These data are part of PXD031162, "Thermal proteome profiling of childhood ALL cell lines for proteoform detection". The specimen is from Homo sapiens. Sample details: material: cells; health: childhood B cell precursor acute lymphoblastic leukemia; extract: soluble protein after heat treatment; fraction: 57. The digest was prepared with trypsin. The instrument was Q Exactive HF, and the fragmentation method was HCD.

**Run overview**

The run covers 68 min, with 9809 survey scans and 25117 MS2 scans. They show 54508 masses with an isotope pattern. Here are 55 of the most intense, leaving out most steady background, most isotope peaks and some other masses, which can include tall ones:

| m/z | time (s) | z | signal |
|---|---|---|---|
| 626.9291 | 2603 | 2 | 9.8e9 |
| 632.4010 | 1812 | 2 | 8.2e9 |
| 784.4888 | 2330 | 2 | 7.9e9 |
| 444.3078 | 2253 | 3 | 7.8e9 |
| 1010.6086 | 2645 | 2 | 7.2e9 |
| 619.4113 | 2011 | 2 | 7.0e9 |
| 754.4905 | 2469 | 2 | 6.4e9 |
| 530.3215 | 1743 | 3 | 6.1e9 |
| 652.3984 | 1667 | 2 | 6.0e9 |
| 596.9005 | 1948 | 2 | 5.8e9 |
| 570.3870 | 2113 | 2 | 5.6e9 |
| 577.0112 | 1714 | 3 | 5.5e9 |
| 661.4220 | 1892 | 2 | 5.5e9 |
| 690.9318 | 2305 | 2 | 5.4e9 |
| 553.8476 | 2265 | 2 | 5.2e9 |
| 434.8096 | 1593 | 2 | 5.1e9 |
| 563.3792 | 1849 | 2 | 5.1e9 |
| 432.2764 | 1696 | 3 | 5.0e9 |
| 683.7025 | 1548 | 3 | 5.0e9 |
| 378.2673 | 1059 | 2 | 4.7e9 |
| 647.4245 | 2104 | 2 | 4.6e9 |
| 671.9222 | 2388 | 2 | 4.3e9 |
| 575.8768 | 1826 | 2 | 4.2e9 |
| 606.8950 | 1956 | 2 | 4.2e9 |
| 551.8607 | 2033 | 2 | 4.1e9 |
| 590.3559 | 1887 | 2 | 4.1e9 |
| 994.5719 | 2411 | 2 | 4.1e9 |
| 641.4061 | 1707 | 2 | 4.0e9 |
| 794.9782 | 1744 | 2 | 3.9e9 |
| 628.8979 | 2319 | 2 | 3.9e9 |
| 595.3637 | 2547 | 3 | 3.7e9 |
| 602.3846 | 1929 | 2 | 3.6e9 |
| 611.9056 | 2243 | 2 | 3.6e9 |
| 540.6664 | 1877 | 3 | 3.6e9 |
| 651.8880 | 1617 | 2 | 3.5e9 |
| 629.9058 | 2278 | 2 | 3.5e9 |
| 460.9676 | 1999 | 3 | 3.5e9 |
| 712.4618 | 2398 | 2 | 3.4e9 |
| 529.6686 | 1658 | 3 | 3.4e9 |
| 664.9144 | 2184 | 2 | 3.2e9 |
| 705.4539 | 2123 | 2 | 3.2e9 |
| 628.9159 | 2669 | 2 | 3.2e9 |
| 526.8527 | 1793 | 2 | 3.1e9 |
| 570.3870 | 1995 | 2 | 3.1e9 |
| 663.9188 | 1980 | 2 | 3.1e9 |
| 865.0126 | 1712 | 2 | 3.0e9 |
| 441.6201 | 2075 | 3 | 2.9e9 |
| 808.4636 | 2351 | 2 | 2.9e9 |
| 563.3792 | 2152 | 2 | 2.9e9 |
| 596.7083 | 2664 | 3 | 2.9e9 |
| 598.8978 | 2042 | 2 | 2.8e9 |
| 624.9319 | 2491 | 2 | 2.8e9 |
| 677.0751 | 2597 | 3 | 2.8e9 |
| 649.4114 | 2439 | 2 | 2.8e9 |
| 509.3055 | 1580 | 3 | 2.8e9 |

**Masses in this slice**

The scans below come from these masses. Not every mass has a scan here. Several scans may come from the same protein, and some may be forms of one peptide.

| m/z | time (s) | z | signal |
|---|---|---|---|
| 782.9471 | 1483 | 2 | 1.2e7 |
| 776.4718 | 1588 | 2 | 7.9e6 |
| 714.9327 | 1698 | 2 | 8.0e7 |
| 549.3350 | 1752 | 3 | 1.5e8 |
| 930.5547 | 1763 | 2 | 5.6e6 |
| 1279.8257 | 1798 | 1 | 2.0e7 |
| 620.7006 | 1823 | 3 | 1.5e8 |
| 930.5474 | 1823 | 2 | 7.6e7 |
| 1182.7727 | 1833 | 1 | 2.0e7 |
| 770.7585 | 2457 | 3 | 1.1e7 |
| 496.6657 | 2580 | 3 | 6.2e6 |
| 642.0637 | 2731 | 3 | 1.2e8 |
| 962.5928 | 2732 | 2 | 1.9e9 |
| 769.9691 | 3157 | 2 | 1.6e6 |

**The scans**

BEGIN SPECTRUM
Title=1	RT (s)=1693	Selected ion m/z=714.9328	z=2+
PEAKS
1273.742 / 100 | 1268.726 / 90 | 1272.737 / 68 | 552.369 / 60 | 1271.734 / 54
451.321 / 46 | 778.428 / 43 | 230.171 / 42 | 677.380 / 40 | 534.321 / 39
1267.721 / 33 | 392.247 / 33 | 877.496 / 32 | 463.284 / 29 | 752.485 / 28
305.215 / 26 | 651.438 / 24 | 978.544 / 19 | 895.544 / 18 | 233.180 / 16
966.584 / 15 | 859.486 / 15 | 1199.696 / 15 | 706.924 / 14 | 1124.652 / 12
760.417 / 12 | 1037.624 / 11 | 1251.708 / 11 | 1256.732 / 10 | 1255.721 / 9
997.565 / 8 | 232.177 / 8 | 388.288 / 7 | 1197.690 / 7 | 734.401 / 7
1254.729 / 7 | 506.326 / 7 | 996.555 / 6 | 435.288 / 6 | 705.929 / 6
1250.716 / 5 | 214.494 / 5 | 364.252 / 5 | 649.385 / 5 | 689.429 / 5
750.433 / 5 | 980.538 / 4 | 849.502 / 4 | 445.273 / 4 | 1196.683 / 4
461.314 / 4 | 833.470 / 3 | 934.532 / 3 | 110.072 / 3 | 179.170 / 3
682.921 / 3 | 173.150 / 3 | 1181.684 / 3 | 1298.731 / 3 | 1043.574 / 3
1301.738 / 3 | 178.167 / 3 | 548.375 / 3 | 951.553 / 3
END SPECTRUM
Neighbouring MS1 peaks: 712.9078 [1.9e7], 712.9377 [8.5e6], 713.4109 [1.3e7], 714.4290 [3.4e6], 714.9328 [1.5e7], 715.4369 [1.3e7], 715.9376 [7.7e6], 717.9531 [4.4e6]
Interpretation: [TMTpro]-SAAE[Methyl]TVTK[TMTpro]
Confidence: 90%
Labelled peaks: 451.321: y1; 552.369: y2; 651.438: y3; 752.485: y4; 895.544: y5; 966.584: y6; 1037.624: y7; 392.247: b1; 463.284: b2; 534.321: b3; 677.380: b4; 778.428: b5; 877.496: b6; 978.544: b7; 445.273: b2-H2O; 760.417: b5-H2O; 859.486: b6-H2O; 364.252: a1; 435.288: a2; 506.326: a3; 649.385: a4; 750.433: a5; 849.502: a6; 705.929: parent-H2O(2+); 305.215: cleaved tag

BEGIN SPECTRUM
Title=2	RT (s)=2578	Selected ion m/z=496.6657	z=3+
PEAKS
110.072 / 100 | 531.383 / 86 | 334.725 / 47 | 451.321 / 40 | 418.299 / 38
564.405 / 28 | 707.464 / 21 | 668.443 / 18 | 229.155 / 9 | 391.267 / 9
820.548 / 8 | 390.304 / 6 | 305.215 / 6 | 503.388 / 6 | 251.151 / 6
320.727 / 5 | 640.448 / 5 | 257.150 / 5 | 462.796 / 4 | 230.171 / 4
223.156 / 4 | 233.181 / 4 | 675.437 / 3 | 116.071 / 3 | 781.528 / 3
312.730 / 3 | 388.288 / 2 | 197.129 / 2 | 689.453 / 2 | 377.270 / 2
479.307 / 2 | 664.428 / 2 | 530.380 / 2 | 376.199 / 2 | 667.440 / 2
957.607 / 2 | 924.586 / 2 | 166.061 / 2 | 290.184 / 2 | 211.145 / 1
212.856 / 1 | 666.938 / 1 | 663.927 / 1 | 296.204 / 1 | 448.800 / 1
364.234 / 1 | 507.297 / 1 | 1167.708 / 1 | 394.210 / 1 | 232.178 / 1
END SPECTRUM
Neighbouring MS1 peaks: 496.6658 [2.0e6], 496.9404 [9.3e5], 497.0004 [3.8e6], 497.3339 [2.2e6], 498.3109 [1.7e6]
Interpretation: [TMTpro]-IIIE[Methyl]HLK[TMTpro]
Confidence: 75%
Also possible: something else - 25%
Labelled peaks: 451.321: y1; 564.405: y2; 957.607: y5; 479.307: y5(2+); 418.299: b1; 531.383: b2; 924.586: b5; 462.796: b5(2+); 390.304: a1; 503.388: a2; 223.156: internal HL-CO; 229.155: internal IE[Methyl]-CO; 251.151: internal HL; 257.150: internal IE[Methyl]; 376.199: internal IE[Methyl]H-H2O; 394.210: internal IE[Methyl]H; 110.072: immonium H; 305.215: cleaved tag

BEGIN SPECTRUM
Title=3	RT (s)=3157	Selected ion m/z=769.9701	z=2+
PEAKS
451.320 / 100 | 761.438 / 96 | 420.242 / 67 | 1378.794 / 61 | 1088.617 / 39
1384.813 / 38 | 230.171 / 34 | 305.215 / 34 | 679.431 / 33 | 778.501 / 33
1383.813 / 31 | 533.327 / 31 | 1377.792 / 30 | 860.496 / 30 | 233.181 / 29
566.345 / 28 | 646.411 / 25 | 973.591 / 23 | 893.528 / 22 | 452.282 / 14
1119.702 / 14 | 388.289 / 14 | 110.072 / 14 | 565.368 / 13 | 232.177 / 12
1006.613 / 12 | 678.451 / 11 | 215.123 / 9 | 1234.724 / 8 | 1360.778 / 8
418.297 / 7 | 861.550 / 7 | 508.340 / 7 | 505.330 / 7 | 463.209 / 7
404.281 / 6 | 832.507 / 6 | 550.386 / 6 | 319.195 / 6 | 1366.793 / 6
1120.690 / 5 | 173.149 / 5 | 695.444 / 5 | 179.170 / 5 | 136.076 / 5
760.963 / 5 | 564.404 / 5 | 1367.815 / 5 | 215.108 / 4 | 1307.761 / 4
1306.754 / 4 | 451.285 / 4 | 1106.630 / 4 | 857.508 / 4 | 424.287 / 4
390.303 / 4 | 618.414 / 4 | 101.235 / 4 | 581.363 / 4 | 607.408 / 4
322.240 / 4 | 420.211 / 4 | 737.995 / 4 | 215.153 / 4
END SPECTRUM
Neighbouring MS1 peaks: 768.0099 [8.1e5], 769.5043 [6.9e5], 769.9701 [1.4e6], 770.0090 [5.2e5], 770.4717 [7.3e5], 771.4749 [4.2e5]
Interpretation: [TMTpro]-DILDVLDK[TMTpro]
Confidence: 99%
Labelled peaks: 451.320: y1; 566.345: y2; 679.431: y3; 778.501: y4; 893.528: y5; 1006.613: y6; 1119.702: y7; 420.242: b1; 533.327: b2; 646.411: b3; 761.438: b4; 973.591: b6; 1088.617: b7; 505.330: a2; 618.414: a3; 760.963: parent-H2O(2+); 305.215: cleaved tag

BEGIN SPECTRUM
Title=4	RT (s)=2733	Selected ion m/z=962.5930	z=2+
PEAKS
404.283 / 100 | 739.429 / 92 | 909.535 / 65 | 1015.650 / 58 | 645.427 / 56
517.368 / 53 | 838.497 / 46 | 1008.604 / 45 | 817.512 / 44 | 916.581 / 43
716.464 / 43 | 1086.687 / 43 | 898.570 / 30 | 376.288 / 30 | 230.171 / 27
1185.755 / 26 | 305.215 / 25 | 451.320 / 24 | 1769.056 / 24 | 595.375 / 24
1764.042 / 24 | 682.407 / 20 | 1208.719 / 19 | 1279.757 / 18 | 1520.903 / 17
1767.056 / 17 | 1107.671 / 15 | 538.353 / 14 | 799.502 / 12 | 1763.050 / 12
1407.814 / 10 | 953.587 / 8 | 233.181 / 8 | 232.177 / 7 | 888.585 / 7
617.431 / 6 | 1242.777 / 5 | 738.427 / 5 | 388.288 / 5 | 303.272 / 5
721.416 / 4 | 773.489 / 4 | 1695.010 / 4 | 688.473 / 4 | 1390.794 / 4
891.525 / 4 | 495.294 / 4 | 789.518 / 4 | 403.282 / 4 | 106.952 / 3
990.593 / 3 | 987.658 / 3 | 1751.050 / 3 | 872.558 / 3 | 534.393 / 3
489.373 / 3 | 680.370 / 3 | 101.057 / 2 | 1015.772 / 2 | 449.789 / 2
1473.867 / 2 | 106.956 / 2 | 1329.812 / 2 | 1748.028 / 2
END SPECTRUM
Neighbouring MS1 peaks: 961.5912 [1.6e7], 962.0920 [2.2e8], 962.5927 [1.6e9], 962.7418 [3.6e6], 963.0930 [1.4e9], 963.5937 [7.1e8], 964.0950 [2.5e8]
Interpretation: [TMTpro]-VLQATVVAVGSGSK[TMTpro]
Confidence: 99%
Labelled peaks: 451.320: y1; 538.353: y2; 595.375: y3; 682.407: y4; 739.429: y5; 838.497: y6; 909.535: y7; 1008.604: y8; 1107.671: y9; 1208.719: y10; 1279.757: y11; 1407.814: y12; 1520.903: y13; 404.283: b1; 517.368: b2; 645.427: b3; 716.464: b4; 817.512: b5; 916.581: b6; 1015.650: b7; 1086.687: b8; 1185.755: b9; 1242.777: b10; 1329.812: b11; 1473.867: b13; 721.416: y5-H2O; 891.525: y7-H2O; 990.593: y8-H2O; 1390.794: y12-NH3; 799.502: b5-H2O; 898.570: b6-H2O; 376.288: a1; 489.373: a2; 617.431: a3; 688.473: a4; 789.518: a5; 888.585: a6; 987.658: a7; 953.587: parent-H2O(2+); 305.215: cleaved tag

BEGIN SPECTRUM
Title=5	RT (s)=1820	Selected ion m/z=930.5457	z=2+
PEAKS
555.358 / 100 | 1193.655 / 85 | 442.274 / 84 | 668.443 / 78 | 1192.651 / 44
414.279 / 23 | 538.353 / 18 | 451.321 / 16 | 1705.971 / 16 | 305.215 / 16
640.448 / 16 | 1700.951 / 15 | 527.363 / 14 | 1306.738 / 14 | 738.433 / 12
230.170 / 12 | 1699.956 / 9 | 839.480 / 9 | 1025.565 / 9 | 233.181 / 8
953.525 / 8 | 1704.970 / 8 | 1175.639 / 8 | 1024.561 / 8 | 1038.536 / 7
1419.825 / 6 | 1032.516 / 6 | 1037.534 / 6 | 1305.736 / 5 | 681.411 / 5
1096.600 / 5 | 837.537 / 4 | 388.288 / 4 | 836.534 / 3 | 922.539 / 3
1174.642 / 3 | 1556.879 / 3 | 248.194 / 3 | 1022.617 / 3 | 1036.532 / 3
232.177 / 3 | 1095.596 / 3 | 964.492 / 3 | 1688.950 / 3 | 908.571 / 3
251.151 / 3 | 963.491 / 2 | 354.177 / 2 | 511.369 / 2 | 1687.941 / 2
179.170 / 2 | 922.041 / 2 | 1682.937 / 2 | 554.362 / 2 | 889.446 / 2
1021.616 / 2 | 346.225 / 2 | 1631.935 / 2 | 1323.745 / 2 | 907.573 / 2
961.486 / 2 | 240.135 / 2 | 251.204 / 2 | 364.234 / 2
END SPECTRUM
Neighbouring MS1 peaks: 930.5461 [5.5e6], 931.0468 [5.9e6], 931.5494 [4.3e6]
Interpretation: [TMTpro]-HLIPAANTGE[Methyl]SK[TMTpro]
Confidence: 90%
Labelled peaks: 451.321: y1; 538.353: y2; 681.411: y3; 738.433: y4; 839.480: y5; 953.525: y6; 1024.561: y7; 1095.596: y8; 1192.651: y9; 1305.736: y10; 442.274: b1; 555.358: b2; 668.443: b3; 836.534: b5; 907.573: b6; 1021.616: b7; 1174.642: y9-H2O; 414.279: a1; 527.363: a2; 640.448: a3; 922.041: parent-NH3(2+); 240.135: internal PAA; 354.177: internal PAAN; 305.215: cleaved tag; 922.539: parent-NH3(2+) 13C; 1022.617: b7 13C; 1025.565: y7 13C

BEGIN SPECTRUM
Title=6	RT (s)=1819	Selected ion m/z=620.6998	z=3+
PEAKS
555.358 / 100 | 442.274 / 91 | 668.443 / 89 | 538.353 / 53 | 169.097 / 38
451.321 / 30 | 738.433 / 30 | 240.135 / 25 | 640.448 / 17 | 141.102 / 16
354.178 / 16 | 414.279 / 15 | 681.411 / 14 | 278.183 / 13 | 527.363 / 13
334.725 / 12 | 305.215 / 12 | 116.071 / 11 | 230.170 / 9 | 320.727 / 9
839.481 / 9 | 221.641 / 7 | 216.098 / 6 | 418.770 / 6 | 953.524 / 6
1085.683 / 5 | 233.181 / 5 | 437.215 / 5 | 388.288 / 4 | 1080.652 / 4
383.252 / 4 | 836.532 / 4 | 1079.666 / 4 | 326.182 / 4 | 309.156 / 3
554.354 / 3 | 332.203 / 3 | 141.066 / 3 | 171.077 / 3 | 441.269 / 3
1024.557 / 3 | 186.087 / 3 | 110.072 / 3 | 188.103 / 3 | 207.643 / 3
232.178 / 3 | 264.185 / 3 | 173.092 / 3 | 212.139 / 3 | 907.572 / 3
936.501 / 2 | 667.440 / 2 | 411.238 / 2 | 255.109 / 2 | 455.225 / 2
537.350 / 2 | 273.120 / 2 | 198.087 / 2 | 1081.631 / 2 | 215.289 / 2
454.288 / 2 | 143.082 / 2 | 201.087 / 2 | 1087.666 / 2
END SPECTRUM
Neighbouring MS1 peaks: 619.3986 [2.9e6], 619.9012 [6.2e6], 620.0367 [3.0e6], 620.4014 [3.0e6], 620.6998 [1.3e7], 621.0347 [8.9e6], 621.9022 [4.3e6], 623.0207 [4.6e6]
The same neutral mass as scan 5, at another charge and at about the same time. Shared peaks include that scan's b6, y1, y2, y3, y4, y5, y6 and y7.
Interpretation: [TMTpro]-HLIPAANTGE[Methyl]SK[TMTpro]
Confidence: 90%
Labelled peaks: 451.321: y1; 538.353: y2; 681.411: y3; 738.433: y4; 839.481: y5; 953.524: y6; 1024.557: y7; 442.274: b1; 221.641: b1(2+); 555.358: b2; 278.183: b2(2+); 668.443: b3; 334.725: b3(2+); 383.252: b4(2+); 836.532: b5; 418.770: b5(2+); 907.572: b6; 454.288: b6(2+); 332.203: y3-H2O(2+); 411.238: y5-H2O(2+); 936.501: y6-NH3; 537.350: b2-H2O; 414.279: a1; 527.363: a2; 640.448: a3; 141.102: internal PA-CO; 143.082: internal AA; 169.097: internal PA; 173.092: internal GE[Methyl]-CO; 186.087: internal AN; 188.103: internal NT-CO; 198.087: internal NT-H2O; 201.087: internal GE[Methyl]; 216.098: internal NT; 240.135: internal PAA; 255.109: internal NTG-H2O; 273.120: internal NTG; 354.178: internal PAAN; 455.225: internal PAANT; 110.072: immonium H; 305.215: cleaved tag

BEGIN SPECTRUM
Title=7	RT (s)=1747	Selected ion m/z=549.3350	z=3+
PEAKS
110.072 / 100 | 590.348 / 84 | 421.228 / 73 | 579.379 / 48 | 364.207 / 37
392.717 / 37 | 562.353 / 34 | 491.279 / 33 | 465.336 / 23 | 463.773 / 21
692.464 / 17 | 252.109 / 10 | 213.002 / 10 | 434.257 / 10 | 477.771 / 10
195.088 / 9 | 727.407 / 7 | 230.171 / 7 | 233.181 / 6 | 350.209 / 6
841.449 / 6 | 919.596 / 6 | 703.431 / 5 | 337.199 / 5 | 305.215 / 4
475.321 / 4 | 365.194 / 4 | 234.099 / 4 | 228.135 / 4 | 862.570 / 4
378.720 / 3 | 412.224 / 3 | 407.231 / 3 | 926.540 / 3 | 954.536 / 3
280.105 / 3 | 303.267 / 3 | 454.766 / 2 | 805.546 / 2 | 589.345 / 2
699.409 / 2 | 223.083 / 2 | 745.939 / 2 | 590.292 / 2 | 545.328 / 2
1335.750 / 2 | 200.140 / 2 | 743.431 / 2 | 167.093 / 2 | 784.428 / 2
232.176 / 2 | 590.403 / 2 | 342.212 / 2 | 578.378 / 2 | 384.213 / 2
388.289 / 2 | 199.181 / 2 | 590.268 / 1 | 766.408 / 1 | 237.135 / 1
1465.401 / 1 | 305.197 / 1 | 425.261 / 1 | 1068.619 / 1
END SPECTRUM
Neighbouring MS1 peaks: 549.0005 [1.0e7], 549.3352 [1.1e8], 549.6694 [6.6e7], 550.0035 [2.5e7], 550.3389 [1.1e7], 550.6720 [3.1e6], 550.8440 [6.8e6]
Interpretation: GLSELRQGLLQK[TMTpro]
Confidence: 30%
Also possible: something else - 70%
Labelled peaks: 579.379: y2; 692.464: y3; 805.546: y4; 862.570: y5; 784.428: b7; 392.717: b7(2+); 841.449: b8; 421.228: b8(2+); 954.536: b9; 477.771: b9(2+); 562.353: y2-NH3; 766.408: b7-H2O; 412.224: b8-H2O(2+); 589.345: b11-H2O(2+); 926.540: a9; 305.215: cleaved tag

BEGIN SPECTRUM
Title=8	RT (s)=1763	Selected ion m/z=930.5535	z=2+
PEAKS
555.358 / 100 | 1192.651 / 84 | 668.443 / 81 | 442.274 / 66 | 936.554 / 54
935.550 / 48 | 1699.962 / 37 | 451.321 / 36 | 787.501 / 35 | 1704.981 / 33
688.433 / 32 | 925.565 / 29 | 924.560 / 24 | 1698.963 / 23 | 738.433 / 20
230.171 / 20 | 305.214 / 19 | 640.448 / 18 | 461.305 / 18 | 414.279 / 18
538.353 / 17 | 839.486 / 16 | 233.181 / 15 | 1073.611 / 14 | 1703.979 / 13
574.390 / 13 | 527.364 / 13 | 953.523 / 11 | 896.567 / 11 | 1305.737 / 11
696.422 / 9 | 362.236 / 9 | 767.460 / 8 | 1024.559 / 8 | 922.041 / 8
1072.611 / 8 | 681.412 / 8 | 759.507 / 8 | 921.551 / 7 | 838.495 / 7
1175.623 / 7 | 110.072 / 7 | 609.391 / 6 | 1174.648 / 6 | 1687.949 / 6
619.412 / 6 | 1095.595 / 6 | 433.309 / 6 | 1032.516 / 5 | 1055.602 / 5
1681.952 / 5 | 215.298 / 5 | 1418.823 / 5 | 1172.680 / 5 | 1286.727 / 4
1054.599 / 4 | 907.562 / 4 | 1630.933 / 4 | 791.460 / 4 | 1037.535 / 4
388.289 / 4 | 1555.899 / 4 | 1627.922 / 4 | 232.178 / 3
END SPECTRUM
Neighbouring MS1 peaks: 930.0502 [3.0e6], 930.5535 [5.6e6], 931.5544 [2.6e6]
The same neutral mass as scan 6, at another charge. Recurring here: that scan's b6, y1, y2, y3, y4, y5, y6 and y7.
Interpretation: [TMTpro]-HLIPAANTGE[Methyl]SK[TMTpro]
Confidence: 90%
Labelled peaks: 451.321: y1; 538.353: y2; 681.412: y3; 738.433: y4; 839.486: y5; 953.523: y6; 1024.559: y7; 1095.595: y8; 1192.651: y9; 1305.737: y10; 1418.823: y11; 442.274: b1; 555.358: b2; 668.443: b3; 907.562: b6; 433.309: y1-H2O; 1174.648: y9-H2O; 1175.623: y9-NH3; 414.279: a1; 527.364: a2; 640.448: a3; 922.041: parent-NH3(2+); 110.072: immonium H; 305.214: cleaved tag

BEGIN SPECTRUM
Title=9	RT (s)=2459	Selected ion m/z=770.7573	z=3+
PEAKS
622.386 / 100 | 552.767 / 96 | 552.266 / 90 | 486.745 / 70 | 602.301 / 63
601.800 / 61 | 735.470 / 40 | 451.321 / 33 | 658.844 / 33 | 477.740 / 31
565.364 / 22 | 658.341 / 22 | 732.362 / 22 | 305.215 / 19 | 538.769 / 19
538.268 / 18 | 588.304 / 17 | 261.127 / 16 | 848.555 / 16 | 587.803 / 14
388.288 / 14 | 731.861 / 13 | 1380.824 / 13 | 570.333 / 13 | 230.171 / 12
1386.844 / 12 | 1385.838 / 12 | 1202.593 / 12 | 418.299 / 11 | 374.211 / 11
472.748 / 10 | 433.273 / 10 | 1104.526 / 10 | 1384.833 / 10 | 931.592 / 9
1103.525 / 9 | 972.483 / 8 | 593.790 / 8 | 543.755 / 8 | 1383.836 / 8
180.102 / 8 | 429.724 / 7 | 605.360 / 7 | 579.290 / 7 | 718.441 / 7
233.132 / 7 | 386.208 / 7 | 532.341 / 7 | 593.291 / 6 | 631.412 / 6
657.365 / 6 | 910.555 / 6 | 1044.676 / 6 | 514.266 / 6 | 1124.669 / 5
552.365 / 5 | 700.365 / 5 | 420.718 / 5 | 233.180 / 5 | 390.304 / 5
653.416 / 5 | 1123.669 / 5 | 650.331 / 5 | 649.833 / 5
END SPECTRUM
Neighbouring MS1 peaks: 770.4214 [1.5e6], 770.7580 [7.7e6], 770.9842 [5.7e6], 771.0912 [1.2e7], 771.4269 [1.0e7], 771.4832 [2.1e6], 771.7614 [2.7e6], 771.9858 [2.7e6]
Interpretation: [TMTpro]-QHSNSNMVIM[Oxidation]LIGNK[TMTpro]
Confidence: 99%
Labelled peaks: 451.321: y1; 565.364: y2; 622.386: y3; 735.470: y4; 848.555: y5; 433.273: b1; 570.333: b2; 657.365: b3; 386.208: b4(2+); 429.724: b5(2+); 972.483: b6; 486.745: b6(2+); 1103.525: b7; 552.266: b7(2+); 1202.593: b8; 601.800: b8(2+); 658.341: b9(2+); 731.861: b10(2+); 605.360: y3-NH3; 718.441: y4-NH3; 931.592: y6-CH4SO; 1044.676: y7-CH4SO; 420.718: b5-H2O(2+); 477.740: b6-H2O(2+); 543.755: b7-NH3(2+); 593.291: b8-NH3(2+); 649.833: b9-NH3(2+); 233.132: internal IM[Oxidation]-CO; 261.127: internal IM[Oxidation]; 374.211: internal IM[Oxidation]L; 305.215: cleaved tag; 552.767: b7(2+) 13C; 593.790: b8-NH3(2+) 13C; 602.301: b8(2+) 13C; 650.331: b9-NH3(2+) 13C; 658.844: b9(2+) 13C; 732.362: b10(2+) 13C; 1104.526: b7 13C
Likely also present: [TMTpro]-INVSGLTTK[TMTpro], charge 2, m/z 770.98; its peaks: 532.341: b2; 552.365: y2; 631.412: b3; 653.416: y3; 910.555: y6; 1123.669: y8

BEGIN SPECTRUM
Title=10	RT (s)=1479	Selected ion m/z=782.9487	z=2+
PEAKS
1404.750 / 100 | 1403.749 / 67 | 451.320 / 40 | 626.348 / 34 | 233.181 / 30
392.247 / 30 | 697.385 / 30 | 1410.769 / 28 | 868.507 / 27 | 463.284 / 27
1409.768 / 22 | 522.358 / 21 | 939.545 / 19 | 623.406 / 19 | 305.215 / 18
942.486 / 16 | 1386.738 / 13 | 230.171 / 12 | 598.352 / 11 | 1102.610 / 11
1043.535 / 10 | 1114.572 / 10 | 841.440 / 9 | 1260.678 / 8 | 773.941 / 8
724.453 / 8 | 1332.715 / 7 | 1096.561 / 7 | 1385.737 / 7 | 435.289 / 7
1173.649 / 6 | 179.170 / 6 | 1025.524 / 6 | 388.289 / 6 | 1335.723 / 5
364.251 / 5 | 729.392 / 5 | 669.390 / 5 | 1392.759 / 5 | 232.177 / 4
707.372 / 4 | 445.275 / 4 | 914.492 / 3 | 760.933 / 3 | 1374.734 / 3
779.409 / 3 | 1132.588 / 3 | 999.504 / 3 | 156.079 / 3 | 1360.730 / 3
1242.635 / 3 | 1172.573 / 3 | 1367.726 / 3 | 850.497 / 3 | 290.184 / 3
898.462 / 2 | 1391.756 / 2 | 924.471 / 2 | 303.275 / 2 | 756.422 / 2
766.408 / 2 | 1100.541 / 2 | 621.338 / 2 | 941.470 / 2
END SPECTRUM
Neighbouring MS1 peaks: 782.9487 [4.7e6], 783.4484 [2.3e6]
Interpretation: [TMTpro]-SAYASGTTAK[TMTpro]
Confidence: 99%
Labelled peaks: 451.320: y1; 522.358: y2; 623.406: y3; 724.453: y4; 868.507: y6; 939.545: y7; 1102.610: y8; 1173.649: y9; 392.247: b1; 463.284: b2; 626.348: b3; 697.385: b4; 841.440: b6; 942.486: b7; 1043.535: b8; 1114.572: b9; 850.497: y6-H2O; 445.275: b2-H2O; 766.408: b5-H2O; 924.471: b7-H2O; 1025.524: b8-H2O; 1096.561: b9-H2O; 364.251: a1; 435.289: a2; 598.352: a3; 669.390: a4; 914.492: a7; 773.941: parent-H2O(2+); 305.215: cleaved tag

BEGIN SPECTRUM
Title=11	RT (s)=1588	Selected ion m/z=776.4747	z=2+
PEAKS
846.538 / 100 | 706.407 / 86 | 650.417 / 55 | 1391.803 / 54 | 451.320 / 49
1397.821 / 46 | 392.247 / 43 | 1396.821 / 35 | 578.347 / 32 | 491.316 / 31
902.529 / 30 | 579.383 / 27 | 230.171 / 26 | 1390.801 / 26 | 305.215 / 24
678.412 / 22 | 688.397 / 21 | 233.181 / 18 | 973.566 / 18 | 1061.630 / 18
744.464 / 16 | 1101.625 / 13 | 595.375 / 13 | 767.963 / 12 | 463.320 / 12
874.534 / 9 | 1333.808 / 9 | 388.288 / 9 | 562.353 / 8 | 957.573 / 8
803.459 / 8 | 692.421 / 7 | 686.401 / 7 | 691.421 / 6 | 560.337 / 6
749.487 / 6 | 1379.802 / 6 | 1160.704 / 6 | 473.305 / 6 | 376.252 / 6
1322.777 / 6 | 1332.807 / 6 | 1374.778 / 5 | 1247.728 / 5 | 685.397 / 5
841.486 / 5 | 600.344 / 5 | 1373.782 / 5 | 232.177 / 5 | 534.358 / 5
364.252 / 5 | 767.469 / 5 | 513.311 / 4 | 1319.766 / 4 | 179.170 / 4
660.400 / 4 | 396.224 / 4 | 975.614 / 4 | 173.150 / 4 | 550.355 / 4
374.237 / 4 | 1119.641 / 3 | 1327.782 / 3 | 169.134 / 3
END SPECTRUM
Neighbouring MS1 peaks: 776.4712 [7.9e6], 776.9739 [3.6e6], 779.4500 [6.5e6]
Interpretation: [TMTpro]-SVSQPVAQK[TMTpro]
Confidence: 99%
Labelled peaks: 451.320: y1; 579.383: y2; 650.417: y3; 749.487: y4; 846.538: y5; 1061.630: y7; 1160.704: y8; 392.247: b1; 491.316: b2; 578.347: b3; 706.407: b4; 803.459: b5; 902.529: b6; 973.566: b7; 1101.625: b8; 562.353: y2-NH3; 957.573: y6-NH3; 473.305: b2-H2O; 560.337: b3-H2O; 688.397: b4-H2O; 364.252: a1; 463.320: a2; 550.355: a3; 678.412: a4; 874.534: a6; 767.469: parent-H2O(2+); 767.963: parent-NH3(2+); 396.224: internal QPVA; 305.215: cleaved tag

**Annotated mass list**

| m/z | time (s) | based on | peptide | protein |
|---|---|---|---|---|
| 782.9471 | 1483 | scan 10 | [TMTpro]-SAYASGTTAK[TMTpro] | AFDN |
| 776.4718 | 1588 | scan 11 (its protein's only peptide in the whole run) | [TMTpro]-SVSQPVAQK[TMTpro] | JMJD1C (rests on one peptide) |
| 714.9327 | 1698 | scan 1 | [TMTpro]-SAAE[Methyl]TVTK[TMTpro] | HSPE1 |
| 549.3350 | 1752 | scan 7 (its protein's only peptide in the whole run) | GLSELRQGLLQK[TMTpro] (only a guess) | CCDC66, if the peptide is right (rests on one peptide) |
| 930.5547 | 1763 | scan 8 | [TMTpro]-HLIPAANTGE[Methyl]SK[TMTpro] | YWHAE |
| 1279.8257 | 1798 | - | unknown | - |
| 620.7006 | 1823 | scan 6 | [TMTpro]-HLIPAANTGE[Methyl]SK[TMTpro] | YWHAE |
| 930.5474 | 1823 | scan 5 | [TMTpro]-HLIPAANTGE[Methyl]SK[TMTpro] | YWHAE |
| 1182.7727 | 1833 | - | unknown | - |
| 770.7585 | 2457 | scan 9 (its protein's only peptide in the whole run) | [TMTpro]-QHSNSNMVIM[Oxidation]LIGNK[TMTpro] | RAB2A (rests on one peptide) |
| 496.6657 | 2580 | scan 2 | [TMTpro]-IIIE[Methyl]HLK[TMTpro] (uncertain) | - |
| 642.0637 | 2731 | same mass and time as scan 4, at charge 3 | [TMTpro]-VLQATVVAVGSGSK[TMTpro] | HSPE1 |
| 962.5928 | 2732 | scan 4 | [TMTpro]-VLQATVVAVGSGSK[TMTpro] | HSPE1 |
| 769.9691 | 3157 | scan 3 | [TMTpro]-DILDVLDK[TMTpro] | YWHAE |

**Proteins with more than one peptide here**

- Scans 1 and 4: 2 peptides of 10 kDa heat shock protein, mitochondrial (HSPE1, P61604). These scans cover residues 21-28 and 41-54 of its 102 residues.
- Scans 3, 5, 6 and 8: 2 peptides of 14-3-3 protein epsilon (YWHAE, P62258). These scans cover residues 99-118 of its 255 residues.